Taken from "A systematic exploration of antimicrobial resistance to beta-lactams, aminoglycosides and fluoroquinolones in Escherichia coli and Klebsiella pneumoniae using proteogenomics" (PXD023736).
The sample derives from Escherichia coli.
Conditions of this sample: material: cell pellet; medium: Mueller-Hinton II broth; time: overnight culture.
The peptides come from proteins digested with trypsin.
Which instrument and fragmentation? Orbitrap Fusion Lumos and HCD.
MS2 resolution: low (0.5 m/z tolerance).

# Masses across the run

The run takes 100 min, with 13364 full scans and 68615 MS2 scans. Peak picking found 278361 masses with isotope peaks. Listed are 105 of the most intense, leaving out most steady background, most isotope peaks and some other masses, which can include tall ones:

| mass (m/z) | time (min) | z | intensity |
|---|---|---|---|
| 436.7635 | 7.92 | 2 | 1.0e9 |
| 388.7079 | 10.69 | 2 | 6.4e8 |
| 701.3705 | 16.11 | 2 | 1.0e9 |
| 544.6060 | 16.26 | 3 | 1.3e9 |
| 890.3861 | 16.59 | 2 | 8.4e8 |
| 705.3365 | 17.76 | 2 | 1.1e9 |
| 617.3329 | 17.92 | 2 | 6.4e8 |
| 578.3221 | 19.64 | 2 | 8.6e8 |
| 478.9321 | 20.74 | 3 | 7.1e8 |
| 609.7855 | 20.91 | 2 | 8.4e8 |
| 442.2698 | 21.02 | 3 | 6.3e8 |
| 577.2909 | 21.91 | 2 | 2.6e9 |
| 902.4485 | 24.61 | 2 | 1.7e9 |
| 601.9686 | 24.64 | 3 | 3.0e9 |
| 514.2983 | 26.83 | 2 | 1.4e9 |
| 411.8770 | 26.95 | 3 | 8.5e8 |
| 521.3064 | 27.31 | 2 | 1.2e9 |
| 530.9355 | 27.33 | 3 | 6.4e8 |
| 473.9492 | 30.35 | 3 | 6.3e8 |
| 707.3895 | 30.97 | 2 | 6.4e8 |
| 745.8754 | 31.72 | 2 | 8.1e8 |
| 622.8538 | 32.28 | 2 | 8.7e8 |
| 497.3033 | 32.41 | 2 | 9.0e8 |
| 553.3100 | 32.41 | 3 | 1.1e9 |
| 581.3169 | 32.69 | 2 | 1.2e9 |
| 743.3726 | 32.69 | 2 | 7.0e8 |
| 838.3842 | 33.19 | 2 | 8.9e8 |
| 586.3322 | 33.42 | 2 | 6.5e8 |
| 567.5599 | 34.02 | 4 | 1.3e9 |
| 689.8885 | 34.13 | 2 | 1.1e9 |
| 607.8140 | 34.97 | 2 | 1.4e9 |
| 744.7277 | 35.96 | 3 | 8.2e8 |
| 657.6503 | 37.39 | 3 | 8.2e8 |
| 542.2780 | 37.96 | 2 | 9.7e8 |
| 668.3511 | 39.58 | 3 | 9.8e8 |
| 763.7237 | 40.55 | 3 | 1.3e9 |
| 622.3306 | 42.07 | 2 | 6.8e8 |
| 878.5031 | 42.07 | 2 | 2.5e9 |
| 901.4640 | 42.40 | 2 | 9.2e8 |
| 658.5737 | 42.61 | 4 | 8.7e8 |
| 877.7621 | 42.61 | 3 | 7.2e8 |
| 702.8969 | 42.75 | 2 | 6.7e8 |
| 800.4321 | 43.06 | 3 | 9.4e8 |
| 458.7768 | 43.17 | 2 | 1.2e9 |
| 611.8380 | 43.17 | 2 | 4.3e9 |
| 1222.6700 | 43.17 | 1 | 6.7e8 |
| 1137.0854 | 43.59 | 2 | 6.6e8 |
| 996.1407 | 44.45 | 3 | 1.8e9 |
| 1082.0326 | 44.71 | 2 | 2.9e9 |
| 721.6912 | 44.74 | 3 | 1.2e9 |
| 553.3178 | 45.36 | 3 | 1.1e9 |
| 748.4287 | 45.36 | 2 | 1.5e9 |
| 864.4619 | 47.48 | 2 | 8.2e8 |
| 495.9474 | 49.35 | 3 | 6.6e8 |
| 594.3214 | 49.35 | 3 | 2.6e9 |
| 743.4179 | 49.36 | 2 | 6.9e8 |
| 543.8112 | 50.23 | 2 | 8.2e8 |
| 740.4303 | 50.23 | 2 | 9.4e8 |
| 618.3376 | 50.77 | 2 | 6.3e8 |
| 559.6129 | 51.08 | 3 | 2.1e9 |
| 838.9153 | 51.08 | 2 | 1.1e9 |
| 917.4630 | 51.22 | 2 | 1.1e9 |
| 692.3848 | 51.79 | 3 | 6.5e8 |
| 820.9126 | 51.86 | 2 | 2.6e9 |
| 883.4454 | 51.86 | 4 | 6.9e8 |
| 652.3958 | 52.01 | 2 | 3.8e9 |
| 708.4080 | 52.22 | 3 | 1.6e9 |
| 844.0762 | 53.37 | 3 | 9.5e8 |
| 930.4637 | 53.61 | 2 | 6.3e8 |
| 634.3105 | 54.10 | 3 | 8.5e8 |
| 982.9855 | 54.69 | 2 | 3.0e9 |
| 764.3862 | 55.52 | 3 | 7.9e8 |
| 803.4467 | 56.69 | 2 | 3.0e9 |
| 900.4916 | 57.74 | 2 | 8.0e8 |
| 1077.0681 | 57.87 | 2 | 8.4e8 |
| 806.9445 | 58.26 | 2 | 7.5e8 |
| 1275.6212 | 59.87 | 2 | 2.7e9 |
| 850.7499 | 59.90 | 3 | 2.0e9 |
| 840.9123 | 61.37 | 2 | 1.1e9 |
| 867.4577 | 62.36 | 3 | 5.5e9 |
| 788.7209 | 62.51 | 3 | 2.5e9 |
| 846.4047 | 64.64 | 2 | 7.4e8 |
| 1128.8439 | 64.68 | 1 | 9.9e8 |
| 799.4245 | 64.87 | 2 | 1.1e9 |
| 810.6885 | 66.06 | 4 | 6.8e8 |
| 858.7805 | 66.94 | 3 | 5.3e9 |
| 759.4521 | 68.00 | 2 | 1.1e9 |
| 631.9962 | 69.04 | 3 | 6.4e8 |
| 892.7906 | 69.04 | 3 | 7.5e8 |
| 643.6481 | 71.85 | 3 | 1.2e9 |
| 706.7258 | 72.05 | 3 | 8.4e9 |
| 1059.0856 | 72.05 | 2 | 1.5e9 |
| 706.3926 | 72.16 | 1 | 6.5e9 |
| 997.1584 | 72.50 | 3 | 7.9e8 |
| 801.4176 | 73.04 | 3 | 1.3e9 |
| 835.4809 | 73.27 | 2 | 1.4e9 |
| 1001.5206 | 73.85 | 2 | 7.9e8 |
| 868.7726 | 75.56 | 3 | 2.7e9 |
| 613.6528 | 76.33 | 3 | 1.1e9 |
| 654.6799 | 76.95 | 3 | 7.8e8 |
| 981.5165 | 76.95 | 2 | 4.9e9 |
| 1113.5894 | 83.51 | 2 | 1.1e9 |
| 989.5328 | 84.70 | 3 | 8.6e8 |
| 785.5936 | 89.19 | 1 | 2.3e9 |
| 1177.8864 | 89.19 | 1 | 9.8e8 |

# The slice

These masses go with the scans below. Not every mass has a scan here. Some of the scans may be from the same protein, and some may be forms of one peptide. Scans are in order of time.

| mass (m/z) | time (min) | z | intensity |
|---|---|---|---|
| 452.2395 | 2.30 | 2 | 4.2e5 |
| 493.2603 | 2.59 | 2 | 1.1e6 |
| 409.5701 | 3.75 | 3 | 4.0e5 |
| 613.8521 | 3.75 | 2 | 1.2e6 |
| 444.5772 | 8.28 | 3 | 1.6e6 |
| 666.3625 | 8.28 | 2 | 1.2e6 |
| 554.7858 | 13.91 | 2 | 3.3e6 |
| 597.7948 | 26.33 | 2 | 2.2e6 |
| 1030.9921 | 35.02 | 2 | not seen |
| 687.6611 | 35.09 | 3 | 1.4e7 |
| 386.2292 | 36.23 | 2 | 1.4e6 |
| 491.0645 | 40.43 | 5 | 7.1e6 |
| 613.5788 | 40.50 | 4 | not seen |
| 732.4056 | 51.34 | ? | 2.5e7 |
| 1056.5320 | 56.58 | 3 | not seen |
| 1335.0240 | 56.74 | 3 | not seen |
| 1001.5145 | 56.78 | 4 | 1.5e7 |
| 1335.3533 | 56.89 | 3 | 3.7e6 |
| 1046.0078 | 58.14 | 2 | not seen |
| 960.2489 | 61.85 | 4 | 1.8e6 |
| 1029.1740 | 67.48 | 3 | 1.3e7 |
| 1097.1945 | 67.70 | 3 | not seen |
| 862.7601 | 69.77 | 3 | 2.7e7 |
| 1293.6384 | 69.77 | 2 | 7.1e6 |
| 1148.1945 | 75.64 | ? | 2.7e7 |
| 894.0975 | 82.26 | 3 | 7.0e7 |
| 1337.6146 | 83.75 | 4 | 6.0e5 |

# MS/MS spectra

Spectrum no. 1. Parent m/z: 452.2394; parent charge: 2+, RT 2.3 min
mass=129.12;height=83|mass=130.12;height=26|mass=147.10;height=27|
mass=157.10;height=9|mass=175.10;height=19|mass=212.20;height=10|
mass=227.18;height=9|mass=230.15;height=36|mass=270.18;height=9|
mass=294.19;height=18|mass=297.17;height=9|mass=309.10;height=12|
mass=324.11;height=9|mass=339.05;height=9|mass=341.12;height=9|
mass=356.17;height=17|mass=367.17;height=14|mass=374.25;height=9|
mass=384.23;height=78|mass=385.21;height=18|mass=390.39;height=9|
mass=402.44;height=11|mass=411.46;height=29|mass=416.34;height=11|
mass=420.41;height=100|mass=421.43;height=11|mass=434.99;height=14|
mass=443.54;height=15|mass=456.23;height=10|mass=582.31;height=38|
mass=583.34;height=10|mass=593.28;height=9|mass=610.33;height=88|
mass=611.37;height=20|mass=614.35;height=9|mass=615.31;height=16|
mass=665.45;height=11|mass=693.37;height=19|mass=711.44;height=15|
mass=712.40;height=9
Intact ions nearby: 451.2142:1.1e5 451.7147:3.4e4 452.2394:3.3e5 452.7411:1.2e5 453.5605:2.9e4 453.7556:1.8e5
Putative peptide: RINPEM[Oxidation]K
Estimated confidence: 0.98
Alternatives: -
From: 6-phospho-beta-glucosidase BglA (bglA, Q46829)
Peak labels: 129.12 a1, 147.10 y1, 270.18 b2, 294.19 y2, 356.17 a3, 367.17 b3-NH3, 374.25 y6(2+), 384.23 b3, 385.21 b3 13C, 443.54 precursor-H2O(2+), 593.28 b5-NH3, 610.33 b5, 611.37 b5 13C

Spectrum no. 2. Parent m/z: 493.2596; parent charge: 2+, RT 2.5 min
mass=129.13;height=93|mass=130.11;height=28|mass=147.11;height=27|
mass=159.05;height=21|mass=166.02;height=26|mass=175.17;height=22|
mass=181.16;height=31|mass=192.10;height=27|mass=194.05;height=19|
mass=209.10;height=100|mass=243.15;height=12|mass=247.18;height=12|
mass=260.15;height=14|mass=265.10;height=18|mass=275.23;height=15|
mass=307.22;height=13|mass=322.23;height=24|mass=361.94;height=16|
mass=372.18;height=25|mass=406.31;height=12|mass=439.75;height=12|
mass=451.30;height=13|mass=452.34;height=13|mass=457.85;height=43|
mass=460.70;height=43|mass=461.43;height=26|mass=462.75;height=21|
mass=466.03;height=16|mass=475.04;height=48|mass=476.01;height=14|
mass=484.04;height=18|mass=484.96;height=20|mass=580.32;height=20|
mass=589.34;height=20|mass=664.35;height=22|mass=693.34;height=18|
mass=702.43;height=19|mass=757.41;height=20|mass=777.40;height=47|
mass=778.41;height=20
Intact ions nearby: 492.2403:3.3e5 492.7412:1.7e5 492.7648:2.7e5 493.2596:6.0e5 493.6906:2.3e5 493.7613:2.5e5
Putative peptide: AHIEEMKK
Estimated confidence: 0.99
Alternatives: -
From: 6-phospho-beta-glucosidase BglA (bglA, Q46829)
Peak labels: 129.13 y1-H2O, 147.11 y1, 181.16 a2, 209.10 b2, 275.23 y2, 322.23 b3, 406.31 y3, 451.30 b4, 457.85 y7(2+), 580.32 b5, 664.35 y5, 693.34 b6-H2O, 777.40 y6, 778.41 y6 13C

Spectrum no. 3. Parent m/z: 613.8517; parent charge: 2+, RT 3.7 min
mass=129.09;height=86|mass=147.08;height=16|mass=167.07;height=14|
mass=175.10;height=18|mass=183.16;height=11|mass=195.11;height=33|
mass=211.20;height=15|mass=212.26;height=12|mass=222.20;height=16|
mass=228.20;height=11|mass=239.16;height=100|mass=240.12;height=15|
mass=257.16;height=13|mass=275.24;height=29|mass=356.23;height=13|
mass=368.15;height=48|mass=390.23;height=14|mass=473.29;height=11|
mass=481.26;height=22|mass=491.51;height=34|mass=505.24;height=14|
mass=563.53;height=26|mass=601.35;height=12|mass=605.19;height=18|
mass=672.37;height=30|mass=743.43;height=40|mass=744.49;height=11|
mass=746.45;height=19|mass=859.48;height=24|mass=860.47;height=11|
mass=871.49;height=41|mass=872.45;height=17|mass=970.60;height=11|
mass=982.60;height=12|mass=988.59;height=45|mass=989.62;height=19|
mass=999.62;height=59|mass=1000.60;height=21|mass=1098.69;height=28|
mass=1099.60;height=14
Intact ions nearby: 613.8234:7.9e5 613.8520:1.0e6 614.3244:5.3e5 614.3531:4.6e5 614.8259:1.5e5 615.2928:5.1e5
Putative peptide: KVQQAAQQAVR
Estimated confidence: 0.99
Alternatives: -
From: Penicillin-binding protein 1A (mrcA, P02918)
Peak labels: 175.10 y1, 211.20 b2-NH3, 228.20 b2, 257.16 y2-NH3, 356.23 b3, 473.29 y4, 601.35 y5, 605.19 precursor-H2O(2+), 672.37 y6, 743.43 y7, 744.49 y7 13C, 871.49 y8, 872.45 y8 13C, 982.60 y9-NH3, 999.62 y9, 1000.60 y9 13C, 1098.69 y10, 1099.60 y10 13C

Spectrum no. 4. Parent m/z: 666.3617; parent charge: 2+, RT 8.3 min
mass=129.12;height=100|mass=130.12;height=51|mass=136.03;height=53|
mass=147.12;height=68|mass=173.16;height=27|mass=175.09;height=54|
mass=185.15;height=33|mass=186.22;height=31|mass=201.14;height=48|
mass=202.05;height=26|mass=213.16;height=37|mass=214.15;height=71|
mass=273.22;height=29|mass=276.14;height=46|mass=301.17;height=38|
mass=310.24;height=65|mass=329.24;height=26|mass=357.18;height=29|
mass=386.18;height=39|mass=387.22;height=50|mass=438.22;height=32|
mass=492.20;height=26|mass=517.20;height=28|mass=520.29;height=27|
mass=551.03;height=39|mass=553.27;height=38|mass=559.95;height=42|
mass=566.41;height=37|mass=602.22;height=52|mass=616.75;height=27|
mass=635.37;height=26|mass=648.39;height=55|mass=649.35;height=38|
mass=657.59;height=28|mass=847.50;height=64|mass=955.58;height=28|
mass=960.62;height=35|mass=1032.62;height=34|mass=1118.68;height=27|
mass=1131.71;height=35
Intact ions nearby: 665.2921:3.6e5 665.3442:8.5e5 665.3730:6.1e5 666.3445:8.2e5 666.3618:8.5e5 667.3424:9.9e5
Putative peptide: VNSALSKDEQIK
Estimated confidence: 0.99
Alternatives: -
From: Outer membrane lipoprotein DolP (dolP, P64598)
Peak labels: 129.12 y1-H2O, 147.12 y1, 214.15 b2, 273.22 a3, 301.17 b3, 517.20 y4, 559.95 y10(2+), 616.75 y11(2+), 657.59 precursor-H2O(2+), 847.50 y7, 960.62 y8, 1118.68 y10

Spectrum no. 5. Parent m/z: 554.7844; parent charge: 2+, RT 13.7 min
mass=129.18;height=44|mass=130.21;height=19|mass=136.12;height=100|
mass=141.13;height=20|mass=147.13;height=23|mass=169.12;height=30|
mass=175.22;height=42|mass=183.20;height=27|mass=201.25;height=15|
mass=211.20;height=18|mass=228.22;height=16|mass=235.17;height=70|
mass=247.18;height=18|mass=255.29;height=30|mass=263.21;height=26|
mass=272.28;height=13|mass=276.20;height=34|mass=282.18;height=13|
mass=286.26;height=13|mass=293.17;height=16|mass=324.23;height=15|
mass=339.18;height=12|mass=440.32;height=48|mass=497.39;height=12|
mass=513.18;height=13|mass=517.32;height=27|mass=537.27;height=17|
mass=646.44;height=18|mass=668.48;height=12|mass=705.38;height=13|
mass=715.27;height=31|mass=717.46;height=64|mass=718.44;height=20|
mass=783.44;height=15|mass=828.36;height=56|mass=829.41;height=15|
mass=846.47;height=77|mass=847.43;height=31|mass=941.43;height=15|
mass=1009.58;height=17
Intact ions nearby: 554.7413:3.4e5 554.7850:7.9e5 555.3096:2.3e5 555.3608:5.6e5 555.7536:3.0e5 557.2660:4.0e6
Putative peptide: VYEAETLQR
Estimated confidence: 0.99
Alternatives: -
From: Two-component regulatory system response regulator KdpE (kdpE, Q8X9G2)
Peak labels: 136.12 Y immonium, 175.22 y1, 235.17 a2, 263.21 b2, 286.26 y2-NH3, 517.32 y4, 646.44 y5, 717.46 y6, 718.44 y6 13C, 846.47 y7, 847.43 y7 13C, 1009.58 y8

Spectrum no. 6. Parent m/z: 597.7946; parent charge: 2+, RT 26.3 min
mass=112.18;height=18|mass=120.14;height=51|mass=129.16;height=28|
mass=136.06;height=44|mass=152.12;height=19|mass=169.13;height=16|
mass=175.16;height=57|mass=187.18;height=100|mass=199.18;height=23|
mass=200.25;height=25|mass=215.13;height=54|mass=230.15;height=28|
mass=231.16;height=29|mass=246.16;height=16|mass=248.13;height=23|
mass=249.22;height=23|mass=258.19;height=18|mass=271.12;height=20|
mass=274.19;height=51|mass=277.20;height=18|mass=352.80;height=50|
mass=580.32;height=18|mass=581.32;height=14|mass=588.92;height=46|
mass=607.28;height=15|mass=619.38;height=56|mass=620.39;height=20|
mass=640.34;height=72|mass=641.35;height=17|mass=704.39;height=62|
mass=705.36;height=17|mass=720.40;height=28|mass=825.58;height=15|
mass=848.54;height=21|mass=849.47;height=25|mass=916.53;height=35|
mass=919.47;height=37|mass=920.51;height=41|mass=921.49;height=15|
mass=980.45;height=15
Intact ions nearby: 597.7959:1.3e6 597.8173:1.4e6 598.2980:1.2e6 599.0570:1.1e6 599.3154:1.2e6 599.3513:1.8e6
Putative peptide: TLFEPGEM[Oxidation]VR
Estimated confidence: 0.70
Alternatives: -
From: Transcription termination/antitermination protein NusG (nusG, P0AFG1), if the peptide is right
Peak labels: 120.14 F immonium, 175.16 y1, 187.18 a2, 215.13 b2, 274.19 y2, 352.80 y6(2+), 588.92 precursor-H2O(2+), 607.28 y5, 704.39 y6, 705.36 y6 13C, 980.45 y8

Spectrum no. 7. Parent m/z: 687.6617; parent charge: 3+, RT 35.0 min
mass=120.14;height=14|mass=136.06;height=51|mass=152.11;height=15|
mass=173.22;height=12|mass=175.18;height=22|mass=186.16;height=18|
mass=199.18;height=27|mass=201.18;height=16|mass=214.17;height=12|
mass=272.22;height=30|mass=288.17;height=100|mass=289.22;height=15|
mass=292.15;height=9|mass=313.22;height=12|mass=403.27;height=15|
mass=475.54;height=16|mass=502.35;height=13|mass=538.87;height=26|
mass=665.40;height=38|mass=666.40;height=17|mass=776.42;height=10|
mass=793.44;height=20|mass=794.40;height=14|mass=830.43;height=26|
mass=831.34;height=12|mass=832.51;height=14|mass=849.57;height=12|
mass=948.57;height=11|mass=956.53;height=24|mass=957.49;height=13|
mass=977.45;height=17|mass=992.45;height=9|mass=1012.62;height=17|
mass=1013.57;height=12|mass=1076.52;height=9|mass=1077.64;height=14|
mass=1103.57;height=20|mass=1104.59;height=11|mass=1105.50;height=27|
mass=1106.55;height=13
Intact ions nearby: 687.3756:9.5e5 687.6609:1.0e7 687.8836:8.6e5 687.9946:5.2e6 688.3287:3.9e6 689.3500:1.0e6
Putative peptide: LSNERDDFQYQYVDIR
Estimated confidence: 0.99
Alternatives: -
From: Glutaredoxin 1 (grxA, P68688)
Peak labels: 120.14 F immonium, 136.06 Y immonium, 173.22 a2, 175.18 y1, 201.18 b2, 288.17 y2, 403.27 y3, 502.35 y4, 665.40 y5, 666.40 y5 13C, 776.42 y6-NH3, 793.44 y6, 830.43 b7, 831.34 b7 13C, 956.53 y7, 957.49 y7 13C, 977.45 b8, 1105.50 b9, 1106.55 b9 13C

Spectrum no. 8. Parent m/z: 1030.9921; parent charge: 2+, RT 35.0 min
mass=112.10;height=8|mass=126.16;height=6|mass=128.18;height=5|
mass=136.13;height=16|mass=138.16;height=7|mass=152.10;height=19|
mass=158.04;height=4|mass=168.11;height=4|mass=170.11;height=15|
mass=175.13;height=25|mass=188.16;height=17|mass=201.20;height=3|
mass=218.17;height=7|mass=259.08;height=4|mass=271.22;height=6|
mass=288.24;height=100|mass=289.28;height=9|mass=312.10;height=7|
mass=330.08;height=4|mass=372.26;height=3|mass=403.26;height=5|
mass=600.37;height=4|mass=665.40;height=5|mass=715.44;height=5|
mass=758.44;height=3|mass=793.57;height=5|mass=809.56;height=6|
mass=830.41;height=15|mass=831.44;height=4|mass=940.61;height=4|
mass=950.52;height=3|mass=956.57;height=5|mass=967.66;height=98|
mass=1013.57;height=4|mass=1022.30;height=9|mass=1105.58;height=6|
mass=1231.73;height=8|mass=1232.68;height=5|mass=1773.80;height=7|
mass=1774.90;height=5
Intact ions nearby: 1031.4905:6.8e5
The same neutral mass as scan 7, in a different charge state and at about the same time. Shared peaks include that scan's b7, b9, y1, y2, y3, y5, y6 and y7.
Putative peptide: LSNERDDFQYQYVDIR
Estimated confidence: 0.98
Alternatives: -
From: Glutaredoxin 1 (grxA, P68688)
Peak labels: 136.13 Y immonium, 158.04 y1-NH3, 175.13 y1, 201.20 b2, 271.22 y2-NH3, 288.24 y2, 403.26 y3, 600.37 b5, 665.40 y5, 715.44 b6, 793.57 y6, 809.56 y12(2+), 830.41 b7, 831.44 b7 13C, 956.57 y7, 1022.30 precursor-H2O(2+), 1105.58 b9, 1231.73 y9, 1232.68 y9 13C, 1773.80 b14, 1774.90 b14 13C

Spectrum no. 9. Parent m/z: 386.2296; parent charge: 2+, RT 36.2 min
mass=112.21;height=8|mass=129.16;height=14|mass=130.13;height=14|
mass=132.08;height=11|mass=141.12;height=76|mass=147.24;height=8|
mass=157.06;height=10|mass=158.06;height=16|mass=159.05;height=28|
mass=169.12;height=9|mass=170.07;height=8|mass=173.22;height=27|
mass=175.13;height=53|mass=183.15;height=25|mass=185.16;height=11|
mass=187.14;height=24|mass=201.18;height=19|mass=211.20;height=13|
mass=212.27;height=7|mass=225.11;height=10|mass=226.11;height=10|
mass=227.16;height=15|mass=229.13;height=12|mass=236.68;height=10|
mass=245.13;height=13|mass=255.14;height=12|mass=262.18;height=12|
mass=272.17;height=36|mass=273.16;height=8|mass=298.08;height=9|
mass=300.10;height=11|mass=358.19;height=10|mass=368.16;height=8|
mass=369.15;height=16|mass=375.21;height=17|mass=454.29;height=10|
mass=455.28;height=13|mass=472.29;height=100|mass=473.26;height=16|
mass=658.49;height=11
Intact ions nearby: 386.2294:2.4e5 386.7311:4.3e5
Putative peptide: KGNPLSR
Estimated confidence: 0.70
Alternatives: -
From: Type 1 fimbriae regulatory protein FimB (fimB, P0ADH6), if the peptide is right
Peak labels: 157.06 y1-H2O, 158.06 a2 or y1-NH3, 169.12 b2-NH3, 175.13 y1, 236.68 y4(2+), 245.13 y2-NH3, 262.18 y2, 272.17 a3, 300.10 b3, 358.19 y3-NH3, 375.21 y3, 454.29 y4-H2O, 455.28 y4-NH3, 472.29 y4, 473.26 y4 13C

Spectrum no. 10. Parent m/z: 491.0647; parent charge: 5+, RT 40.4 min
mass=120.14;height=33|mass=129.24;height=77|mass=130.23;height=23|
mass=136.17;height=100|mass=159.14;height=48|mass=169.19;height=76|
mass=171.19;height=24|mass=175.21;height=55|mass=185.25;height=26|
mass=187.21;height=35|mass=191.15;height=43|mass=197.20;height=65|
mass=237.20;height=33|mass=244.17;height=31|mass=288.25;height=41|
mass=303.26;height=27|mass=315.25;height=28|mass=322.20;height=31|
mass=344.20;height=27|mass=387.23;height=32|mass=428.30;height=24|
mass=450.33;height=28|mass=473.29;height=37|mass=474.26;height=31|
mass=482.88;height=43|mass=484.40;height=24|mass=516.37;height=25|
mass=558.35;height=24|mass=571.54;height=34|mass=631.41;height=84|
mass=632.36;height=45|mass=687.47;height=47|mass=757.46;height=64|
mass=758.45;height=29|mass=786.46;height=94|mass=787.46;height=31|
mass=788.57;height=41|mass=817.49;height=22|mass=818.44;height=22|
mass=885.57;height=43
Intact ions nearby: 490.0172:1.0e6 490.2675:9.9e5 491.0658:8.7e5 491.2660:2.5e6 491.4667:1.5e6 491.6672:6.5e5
Putative peptide: LGADAVIVHHGYFWKGESPVIR
Estimated confidence: 0.90
Alternatives: -
From: GTP cyclohydrolase 1 type 2 homolog (ybgI, P0AFP8)
Peak labels: 120.14 F immonium, 136.17 Y immonium, 159.14 W immonium, 171.19 b2, 175.21 y1, 288.25 y2, 387.23 y3, 428.30 b5, 484.40 y4, 571.54 y5, 757.46 y7, 758.45 y7 13C, 788.57 y13(2+), 885.57 y8

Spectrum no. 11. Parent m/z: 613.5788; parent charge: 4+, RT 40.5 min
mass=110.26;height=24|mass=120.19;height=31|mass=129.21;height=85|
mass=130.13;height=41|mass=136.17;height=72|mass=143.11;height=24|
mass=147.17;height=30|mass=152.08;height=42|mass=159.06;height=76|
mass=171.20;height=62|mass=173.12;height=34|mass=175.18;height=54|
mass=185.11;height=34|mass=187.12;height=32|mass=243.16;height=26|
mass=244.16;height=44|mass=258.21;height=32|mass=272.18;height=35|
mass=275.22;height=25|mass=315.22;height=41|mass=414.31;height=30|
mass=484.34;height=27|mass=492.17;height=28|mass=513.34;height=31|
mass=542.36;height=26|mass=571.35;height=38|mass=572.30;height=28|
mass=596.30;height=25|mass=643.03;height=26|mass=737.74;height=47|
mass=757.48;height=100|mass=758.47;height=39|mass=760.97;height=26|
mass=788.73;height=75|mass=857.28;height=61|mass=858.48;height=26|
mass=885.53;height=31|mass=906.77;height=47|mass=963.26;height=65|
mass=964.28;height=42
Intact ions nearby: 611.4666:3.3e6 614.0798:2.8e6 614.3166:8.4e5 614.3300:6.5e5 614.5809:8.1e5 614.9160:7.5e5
The same neutral mass as scan 10, at another charge and at about the same time. Recurring here: that scan's b2, y1, y4, y5, y7, y8 and y13(2+).
Putative peptide: LGADAVIVHHGYFWKGESPVIR
Estimated confidence: 0.99
Alternatives: -
From: GTP cyclohydrolase 1 type 2 homolog (ybgI, P0AFP8)
Peak labels: 110.26 H immonium, 120.19 F immonium, 136.17 Y immonium, 143.11 a2, 159.06 W immonium, 171.20 b2, 175.18 y1, 243.16 y4(2+), 484.34 y4, 571.35 y5, 737.74 y19(3+), 757.48 y7, 758.47 y7 13C, 788.73 y13(2+), 857.28 y14(2+), 885.53 y8, 906.77 y15(2+), 963.26 y16(2+)

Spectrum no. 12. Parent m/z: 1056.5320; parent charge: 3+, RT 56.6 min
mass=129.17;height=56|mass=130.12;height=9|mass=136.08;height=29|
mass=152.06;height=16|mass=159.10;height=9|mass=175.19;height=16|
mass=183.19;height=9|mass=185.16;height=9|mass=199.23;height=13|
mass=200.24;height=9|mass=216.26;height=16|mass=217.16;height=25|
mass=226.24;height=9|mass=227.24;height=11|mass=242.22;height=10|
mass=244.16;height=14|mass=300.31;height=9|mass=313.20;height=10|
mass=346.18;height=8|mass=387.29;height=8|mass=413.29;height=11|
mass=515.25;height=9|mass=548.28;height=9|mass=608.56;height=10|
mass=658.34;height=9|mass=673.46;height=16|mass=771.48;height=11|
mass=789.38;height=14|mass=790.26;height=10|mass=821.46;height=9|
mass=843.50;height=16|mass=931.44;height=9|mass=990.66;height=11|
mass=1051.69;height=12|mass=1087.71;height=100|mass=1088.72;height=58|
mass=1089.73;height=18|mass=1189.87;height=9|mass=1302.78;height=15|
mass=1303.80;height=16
Putative peptide: SEESDKIAALDAGADDYLSKPFGIGELQAR via the M+1 peak
Estimated confidence: 0.90
Alternatives: -
From: Two-component regulatory system response regulator KdpE (kdpE, Q8X9G2)
Peak labels: 136.08 Y immonium, 175.19 y1, 199.23 b2-H2O, 217.16 b2, 244.16 y4(2+), 346.18 b3, 548.28 b5, 608.56 y11(2+), 658.34 b6-H2O, 673.46 y6, 771.48 b7-H2O, 789.38 b7, 843.50 y8, 931.44 b9, 990.66 y9, 1087.71 y10, 1088.72 y10 13C, 1189.87 y23(2+), 1302.78 y12

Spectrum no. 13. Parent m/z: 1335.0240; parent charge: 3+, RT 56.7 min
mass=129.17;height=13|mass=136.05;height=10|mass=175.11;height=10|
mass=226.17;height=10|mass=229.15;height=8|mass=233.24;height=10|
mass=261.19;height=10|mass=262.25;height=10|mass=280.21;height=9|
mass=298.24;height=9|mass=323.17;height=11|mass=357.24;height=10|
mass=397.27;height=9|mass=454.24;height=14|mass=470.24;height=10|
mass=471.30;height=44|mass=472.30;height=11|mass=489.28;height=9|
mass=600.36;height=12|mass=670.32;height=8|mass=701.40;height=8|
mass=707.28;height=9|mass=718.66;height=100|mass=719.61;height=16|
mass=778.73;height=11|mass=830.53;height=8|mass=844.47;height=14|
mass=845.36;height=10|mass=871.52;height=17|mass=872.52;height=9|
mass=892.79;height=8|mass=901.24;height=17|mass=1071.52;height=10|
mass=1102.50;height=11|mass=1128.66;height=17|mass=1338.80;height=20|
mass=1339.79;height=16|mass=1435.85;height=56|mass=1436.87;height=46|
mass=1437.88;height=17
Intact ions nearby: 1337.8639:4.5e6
Putative peptide: LFNNKPDEHLDYSNIPTVVFSHPPIGTVGLTEPQAR
Estimated confidence: 0.90
Alternatives: -
From: Glutathione reductase (gor, P06715)
Peak labels: 136.05 Y immonium, 175.11 y1, 229.15 y2-NH3, 233.24 a2, 261.19 b2, 357.24 b3-H2O or y3-NH3, 454.24 y4-NH3, 471.30 y4, 489.28 b4, 600.36 y5, 701.40 y6, 718.66 y14(2+), 830.53 y16(2+), 844.47 b14(2+), 871.52 y8, 872.52 y8 13C, 901.24 b15(2+), 1071.52 y10, 1102.50 y21(2+), 1128.66 y11, 1338.80 y13, 1339.79 y13 13C, 1435.85 y14, 1436.87 y14 13C

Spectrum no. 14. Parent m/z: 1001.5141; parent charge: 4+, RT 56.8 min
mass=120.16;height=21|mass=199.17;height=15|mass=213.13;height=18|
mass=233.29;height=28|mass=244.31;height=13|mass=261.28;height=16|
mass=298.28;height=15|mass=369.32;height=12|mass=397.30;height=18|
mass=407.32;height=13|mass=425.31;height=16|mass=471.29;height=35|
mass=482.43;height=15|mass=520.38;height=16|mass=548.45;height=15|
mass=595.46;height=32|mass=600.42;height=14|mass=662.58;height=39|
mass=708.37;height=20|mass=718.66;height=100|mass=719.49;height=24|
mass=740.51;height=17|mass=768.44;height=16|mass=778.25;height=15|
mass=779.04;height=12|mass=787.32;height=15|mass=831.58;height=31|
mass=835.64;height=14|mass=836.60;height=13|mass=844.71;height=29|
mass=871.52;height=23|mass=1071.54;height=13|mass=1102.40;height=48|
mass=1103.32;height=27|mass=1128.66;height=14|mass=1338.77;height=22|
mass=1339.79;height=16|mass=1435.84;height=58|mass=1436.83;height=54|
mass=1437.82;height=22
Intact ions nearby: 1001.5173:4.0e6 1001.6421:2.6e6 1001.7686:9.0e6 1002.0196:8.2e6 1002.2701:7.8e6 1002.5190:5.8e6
Same neutral mass as scan 13, at another charge and at about the same time. The peaks in common include that scan's y5, y8, y10, y11, y13, y14, y14(2+) and y21(2+).
Putative peptide: LFNNKPDEHLDYSNIPTVVFSHPPIGTVGLTEPQAR
Estimated confidence: 0.90
Alternatives: -
From: Glutathione reductase (gor, P06715)
Peak labels: 120.16 F immonium, 233.29 a2, 261.28 b2, 471.29 y4, 548.45 b9(2+), 600.42 y5, 662.58 b11(2+), 718.66 y14(2+), 787.32 b13(2+) or y15(2+), 844.71 b14(2+), 871.52 y8, 1071.54 y10, 1102.40 y21(2+), 1128.66 y11, 1338.77 y13, 1339.79 y13 13C, 1435.84 y14, 1436.83 y14 13C

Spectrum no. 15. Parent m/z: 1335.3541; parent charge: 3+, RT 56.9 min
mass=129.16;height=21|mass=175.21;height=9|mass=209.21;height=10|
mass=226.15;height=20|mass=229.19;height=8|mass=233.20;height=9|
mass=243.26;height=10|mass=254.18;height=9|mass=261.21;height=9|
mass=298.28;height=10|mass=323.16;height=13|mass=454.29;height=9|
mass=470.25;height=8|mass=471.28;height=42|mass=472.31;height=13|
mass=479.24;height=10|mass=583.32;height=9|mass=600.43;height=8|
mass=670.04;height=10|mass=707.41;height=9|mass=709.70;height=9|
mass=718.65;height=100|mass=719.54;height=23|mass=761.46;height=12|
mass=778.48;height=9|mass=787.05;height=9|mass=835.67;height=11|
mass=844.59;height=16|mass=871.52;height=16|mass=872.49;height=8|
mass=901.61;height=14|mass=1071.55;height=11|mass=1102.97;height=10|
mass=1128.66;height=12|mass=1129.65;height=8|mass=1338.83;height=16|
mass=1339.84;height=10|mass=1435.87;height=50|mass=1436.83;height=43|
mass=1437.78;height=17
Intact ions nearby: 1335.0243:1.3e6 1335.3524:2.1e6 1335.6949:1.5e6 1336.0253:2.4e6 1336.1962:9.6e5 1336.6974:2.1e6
Putative peptide: LFNNKPDEHLDYSNIPTVVFSHPPIGTVGLTEPQAR via the M+1 peak
Estimated confidence: 0.75
Alternatives: LFNNKPDEHLDYSN[Deamidated]IPTVVFSHPPIGTVGLTEPQAR, 0.10
From: Glutathione reductase (gor, P06715)
Peak labels for the first candidate: 175.21 y1, 229.19 y2-NH3, 233.20 a2, 243.26 b2-H2O, 261.21 b2, 454.29 y4-NH3, 471.28 y4, 583.32 y5-NH3, 600.43 y5, 670.04 y13(2+), 718.65 y14(2+), 787.05 y15(2+), 844.59 b14(2+), 871.52 y8, 872.49 y8 13C, 1071.55 y10, 1128.66 y11, 1129.65 y11 13C, 1338.83 y13, 1339.84 y13 13C, 1435.87 y14, 1436.83 y14 13C

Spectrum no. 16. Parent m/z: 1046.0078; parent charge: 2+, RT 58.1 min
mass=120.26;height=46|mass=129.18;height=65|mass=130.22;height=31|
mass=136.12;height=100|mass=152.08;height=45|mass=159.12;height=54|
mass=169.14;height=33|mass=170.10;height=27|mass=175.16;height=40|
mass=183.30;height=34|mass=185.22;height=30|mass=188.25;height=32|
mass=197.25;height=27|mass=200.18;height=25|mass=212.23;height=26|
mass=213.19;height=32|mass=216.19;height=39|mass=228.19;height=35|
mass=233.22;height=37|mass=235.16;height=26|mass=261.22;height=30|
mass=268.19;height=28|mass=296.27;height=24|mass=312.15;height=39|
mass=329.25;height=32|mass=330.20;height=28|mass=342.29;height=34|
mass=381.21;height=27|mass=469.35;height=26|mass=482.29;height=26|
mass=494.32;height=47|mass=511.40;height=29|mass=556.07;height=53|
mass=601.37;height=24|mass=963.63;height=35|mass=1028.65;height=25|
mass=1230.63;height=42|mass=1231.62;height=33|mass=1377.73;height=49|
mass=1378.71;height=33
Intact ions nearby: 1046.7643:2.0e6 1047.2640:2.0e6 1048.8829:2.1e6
Putative peptide: SALNTNIFGEPGWQGTGWR
Estimated confidence: 0.90
Alternatives: -
From: Penicillin-binding protein 1A (mrcA, P02918)
Peak labels: 120.26 F immonium, 175.16 y1, 469.35 b5-H2O, 601.37 b6, 1230.63 y11, 1231.62 y11 13C, 1377.73 y12, 1378.71 y12 13C

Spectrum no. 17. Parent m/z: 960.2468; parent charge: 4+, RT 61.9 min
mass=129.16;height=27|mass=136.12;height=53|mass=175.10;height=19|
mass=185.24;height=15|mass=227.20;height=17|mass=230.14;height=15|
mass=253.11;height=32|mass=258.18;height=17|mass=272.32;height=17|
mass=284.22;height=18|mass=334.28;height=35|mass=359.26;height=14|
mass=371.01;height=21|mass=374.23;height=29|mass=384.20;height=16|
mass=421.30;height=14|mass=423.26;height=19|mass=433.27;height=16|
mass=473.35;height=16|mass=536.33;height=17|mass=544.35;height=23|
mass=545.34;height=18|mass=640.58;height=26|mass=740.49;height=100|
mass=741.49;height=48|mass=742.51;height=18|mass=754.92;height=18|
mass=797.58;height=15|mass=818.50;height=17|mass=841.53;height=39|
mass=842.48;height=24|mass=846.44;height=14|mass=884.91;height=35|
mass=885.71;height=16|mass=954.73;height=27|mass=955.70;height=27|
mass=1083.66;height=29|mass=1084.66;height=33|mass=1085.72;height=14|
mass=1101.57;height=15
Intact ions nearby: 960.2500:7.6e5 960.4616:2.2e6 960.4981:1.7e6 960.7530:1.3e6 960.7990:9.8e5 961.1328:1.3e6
Putative peptide: GYIVVDKYQNTNIEGIYAVGDNTGAVELTPVAVAAGR
Estimated confidence: 0.90
Alternatives: -
From: Glutathione reductase (gor, P06715)
Peak labels: 136.12 Y immonium, 175.10 y1, 334.28 b3, 371.01 y8(2+), 374.23 y4, 421.30 y9(2+), 433.27 b4, 473.35 y5, 544.35 y6, 740.49 y8, 741.49 y8 13C, 754.92 b13(2+), 841.53 y9, 842.48 y9 13C, 954.73 y10, 1083.66 y11, 1101.57 y23(2+)

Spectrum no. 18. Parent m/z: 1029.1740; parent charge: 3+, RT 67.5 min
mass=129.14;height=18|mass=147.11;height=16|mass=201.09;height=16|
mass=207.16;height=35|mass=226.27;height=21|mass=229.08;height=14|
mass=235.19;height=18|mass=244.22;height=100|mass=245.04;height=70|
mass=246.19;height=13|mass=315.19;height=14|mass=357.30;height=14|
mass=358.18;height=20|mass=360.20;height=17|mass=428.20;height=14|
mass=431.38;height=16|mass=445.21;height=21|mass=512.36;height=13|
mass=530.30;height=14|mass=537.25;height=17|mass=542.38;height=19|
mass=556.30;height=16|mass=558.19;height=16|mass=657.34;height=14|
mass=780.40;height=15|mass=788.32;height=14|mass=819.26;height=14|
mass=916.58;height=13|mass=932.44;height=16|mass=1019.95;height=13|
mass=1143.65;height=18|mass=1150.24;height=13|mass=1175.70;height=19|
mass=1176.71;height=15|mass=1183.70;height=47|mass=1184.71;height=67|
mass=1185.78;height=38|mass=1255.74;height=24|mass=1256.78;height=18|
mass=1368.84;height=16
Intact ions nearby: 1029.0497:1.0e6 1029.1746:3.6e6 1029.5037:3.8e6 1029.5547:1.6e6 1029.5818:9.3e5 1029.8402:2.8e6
Putative peptide: SFDPMISETLVEVM[Oxidation]NAEGPQLHTNAIPK via the M+1 peak
Estimated confidence: 0.75
Alternatives: SFDPMISETLVEVM[Oxidation]N[Deamidated]AEGPQLHTNAIPK, 0.05
The extra dalton could be deamidation or an isotope peak.
From: Glutathione reductase (gor, P06715), if the peptide is right
Peak labels for the first candidate: 129.14 y1-H2O, 147.11 y1, 207.16 a2, 226.27 y2-H2O, 235.19 b2, 244.22 y2, 357.30 y3, 428.20 y4, 542.38 y5, 780.40 y7, 819.26 y15(2+), 1175.70 y11, 1176.71 y11 13C

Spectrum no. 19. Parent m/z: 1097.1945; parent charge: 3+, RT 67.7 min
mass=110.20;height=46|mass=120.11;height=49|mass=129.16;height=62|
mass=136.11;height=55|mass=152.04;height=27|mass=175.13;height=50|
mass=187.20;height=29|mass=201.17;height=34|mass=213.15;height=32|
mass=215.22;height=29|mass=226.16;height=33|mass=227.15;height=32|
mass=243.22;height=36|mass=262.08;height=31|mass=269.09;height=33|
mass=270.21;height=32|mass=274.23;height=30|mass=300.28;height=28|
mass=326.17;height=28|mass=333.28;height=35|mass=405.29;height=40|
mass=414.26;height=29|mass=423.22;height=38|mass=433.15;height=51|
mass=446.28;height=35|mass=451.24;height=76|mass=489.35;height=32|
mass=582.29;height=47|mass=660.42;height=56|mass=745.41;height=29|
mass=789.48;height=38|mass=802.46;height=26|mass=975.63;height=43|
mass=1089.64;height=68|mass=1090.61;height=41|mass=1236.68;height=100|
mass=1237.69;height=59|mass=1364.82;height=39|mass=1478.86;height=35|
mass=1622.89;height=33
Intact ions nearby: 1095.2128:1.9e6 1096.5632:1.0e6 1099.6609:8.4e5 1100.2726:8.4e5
Putative peptide: EAIHMYGPDYGFDTTINKFNWETLIASR
Estimated confidence: 0.99
Alternatives: -
From: Glutathione reductase (gor, P06715)
Peak labels: 110.20 H immonium, 120.11 F immonium, 136.11 Y immonium, 175.13 y1, 201.17 b2, 226.16 b4(2+), 262.08 y2, 333.28 y3, 446.28 y4, 451.24 b4, 582.29 b5, 660.42 y6, 745.41 b6, 789.48 y7, 802.46 b7, 975.63 y8, 1089.64 y9, 1090.61 y9 13C, 1236.68 y10, 1237.69 y10 13C, 1364.82 y11, 1478.86 y12

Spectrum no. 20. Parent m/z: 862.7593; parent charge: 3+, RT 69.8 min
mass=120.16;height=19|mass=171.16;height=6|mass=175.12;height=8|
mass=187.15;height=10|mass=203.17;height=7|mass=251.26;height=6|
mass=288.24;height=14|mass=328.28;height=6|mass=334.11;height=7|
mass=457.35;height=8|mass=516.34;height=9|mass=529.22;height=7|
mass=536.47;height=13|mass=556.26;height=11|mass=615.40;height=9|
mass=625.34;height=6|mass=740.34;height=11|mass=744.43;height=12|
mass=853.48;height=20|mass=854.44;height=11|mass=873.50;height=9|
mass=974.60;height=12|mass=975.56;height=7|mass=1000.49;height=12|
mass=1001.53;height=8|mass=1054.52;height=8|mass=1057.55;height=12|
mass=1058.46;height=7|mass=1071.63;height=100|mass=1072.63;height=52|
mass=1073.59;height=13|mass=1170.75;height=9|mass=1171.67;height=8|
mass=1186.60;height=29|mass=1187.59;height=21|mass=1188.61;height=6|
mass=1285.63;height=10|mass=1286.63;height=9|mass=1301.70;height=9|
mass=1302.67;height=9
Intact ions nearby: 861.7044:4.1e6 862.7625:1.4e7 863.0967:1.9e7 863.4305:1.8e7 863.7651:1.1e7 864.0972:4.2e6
Putative peptide: LHNMEDLFGEVMVPTEEVVEIR
Estimated confidence: 0.99
Alternatives: -
From: Transcription termination/antitermination protein NusG (nusG, P0AFG1)
Peak labels: 120.16 F immonium, 175.12 y1, 251.26 b2, 288.24 y2, 516.34 y4, 529.22 b9(2+), 536.47 y9(2+), 615.40 y5, 625.34 b5, 740.34 b6, 744.43 y6, 853.48 b7, 854.44 b7 13C, 873.50 y7, 974.60 y8, 975.56 y8 13C, 1000.49 b8, 1001.53 b8 13C, 1054.52 y9-NH3, 1057.55 b9, 1058.46 b9 13C, 1071.63 y9, 1072.63 y9 13C, 1170.75 y10, 1171.67 y10 13C, 1186.60 b10, 1187.59 b10 13C, 1285.63 b11, 1286.63 b11 13C, 1301.70 y11

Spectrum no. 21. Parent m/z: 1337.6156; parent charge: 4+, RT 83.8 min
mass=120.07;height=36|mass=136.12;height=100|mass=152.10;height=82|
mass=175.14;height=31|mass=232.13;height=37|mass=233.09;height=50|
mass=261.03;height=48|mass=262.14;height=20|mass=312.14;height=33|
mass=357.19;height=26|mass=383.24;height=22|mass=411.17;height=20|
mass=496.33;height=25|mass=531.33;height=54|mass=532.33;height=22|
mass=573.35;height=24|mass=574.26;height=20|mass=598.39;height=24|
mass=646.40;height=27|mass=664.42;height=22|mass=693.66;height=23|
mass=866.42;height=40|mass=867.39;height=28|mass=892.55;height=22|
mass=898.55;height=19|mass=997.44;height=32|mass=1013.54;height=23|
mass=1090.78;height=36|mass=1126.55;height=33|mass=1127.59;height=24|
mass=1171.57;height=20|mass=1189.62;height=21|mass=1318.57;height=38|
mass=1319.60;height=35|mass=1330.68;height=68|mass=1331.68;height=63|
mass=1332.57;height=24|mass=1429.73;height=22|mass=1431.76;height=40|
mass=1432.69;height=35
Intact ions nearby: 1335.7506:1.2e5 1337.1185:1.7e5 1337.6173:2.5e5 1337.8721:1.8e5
Putative peptide: unknown

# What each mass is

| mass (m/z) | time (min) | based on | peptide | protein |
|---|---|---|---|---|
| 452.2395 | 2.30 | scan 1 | RINPEM[Oxidation]K | bglA |
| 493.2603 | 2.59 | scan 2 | AHIEEMKK | bglA |
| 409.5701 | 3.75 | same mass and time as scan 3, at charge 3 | KVQQAAQQAVR | mrcA |
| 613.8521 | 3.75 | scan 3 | KVQQAAQQAVR | mrcA |
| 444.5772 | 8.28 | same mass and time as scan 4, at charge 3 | VNSALSKDEQIK | dolP |
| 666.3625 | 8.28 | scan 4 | VNSALSKDEQIK | dolP |
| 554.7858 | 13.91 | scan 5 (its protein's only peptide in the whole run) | VYEAETLQR | kdpE (rests on one peptide) |
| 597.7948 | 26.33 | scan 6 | TLFEPGEM[Oxidation]VR (uncertain) | nusG, if the peptide is right |
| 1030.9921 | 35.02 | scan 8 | LSNERDDFQYQYVDIR | grxA |
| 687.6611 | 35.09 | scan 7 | LSNERDDFQYQYVDIR | grxA |
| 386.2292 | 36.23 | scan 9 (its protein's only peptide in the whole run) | KGNPLSR (uncertain) | fimB, if the peptide is right (rests on one peptide) |
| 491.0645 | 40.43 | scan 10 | LGADAVIVHHGYFWKGESPVIR | ybgI |
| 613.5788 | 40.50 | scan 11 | LGADAVIVHHGYFWKGESPVIR | ybgI |
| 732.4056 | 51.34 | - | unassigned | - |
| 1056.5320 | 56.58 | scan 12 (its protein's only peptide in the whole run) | SEESDKIAALDAGADDYLSKPFGIGELQAR via the M+1 peak | kdpE (rests on one peptide) |
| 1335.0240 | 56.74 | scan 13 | LFNNKPDEHLDYSNIPTVVFSHPPIGTVGLTEPQAR | gor |
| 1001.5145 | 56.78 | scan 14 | LFNNKPDEHLDYSNIPTVVFSHPPIGTVGLTEPQAR | gor |
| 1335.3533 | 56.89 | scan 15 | LFNNKPDEHLDYSNIPTVVFSHPPIGTVGLTEPQAR via the M+1 peak (modification uncertain) | gor |
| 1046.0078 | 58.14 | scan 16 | SALNTNIFGEPGWQGTGWR | mrcA |
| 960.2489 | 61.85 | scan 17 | GYIVVDKYQNTNIEGIYAVGDNTGAVELTPVAVAAGR | gor |
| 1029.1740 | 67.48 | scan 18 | SFDPMISETLVEVM[Oxidation]NAEGPQLHTNAIPK via the M+1 peak (uncertain) | gor, if the peptide is right |
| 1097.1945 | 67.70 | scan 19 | EAIHMYGPDYGFDTTINKFNWETLIASR | gor |
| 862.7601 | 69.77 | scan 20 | LHNMEDLFGEVMVPTEEVVEIR | nusG |
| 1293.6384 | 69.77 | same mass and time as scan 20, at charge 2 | LHNMEDLFGEVMVPTEEVVEIR | nusG |
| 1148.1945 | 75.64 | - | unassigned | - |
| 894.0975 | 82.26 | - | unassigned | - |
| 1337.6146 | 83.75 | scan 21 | unassigned | - |

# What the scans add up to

- Scans 1 and 2: 2 peptides of 6-phospho-beta-glucosidase BglA (bglA, Q46829). These scans cover residues 231-237 and 403-410 of its 479 residues.
- Scans 3 and 16: 2 peptides of Penicillin-binding protein 1A (mrcA, P02918). These scans cover residues 294-304 and 685-703 of its 850 residues.
- Scans 5 and 12: 2 peptides of Two-component regulatory system response regulator KdpE (kdpE, Q8X9G2). These scans cover residues 28-36 and 82-111 of its 225 residues.
- Scans 13, 14, 15, 17 and 19: 3 peptides of Glutathione reductase (gor, P06715). These scans cover residues 61-88, 283-319 and 325-360 of its 450 residues. Scan 18 may belong here too.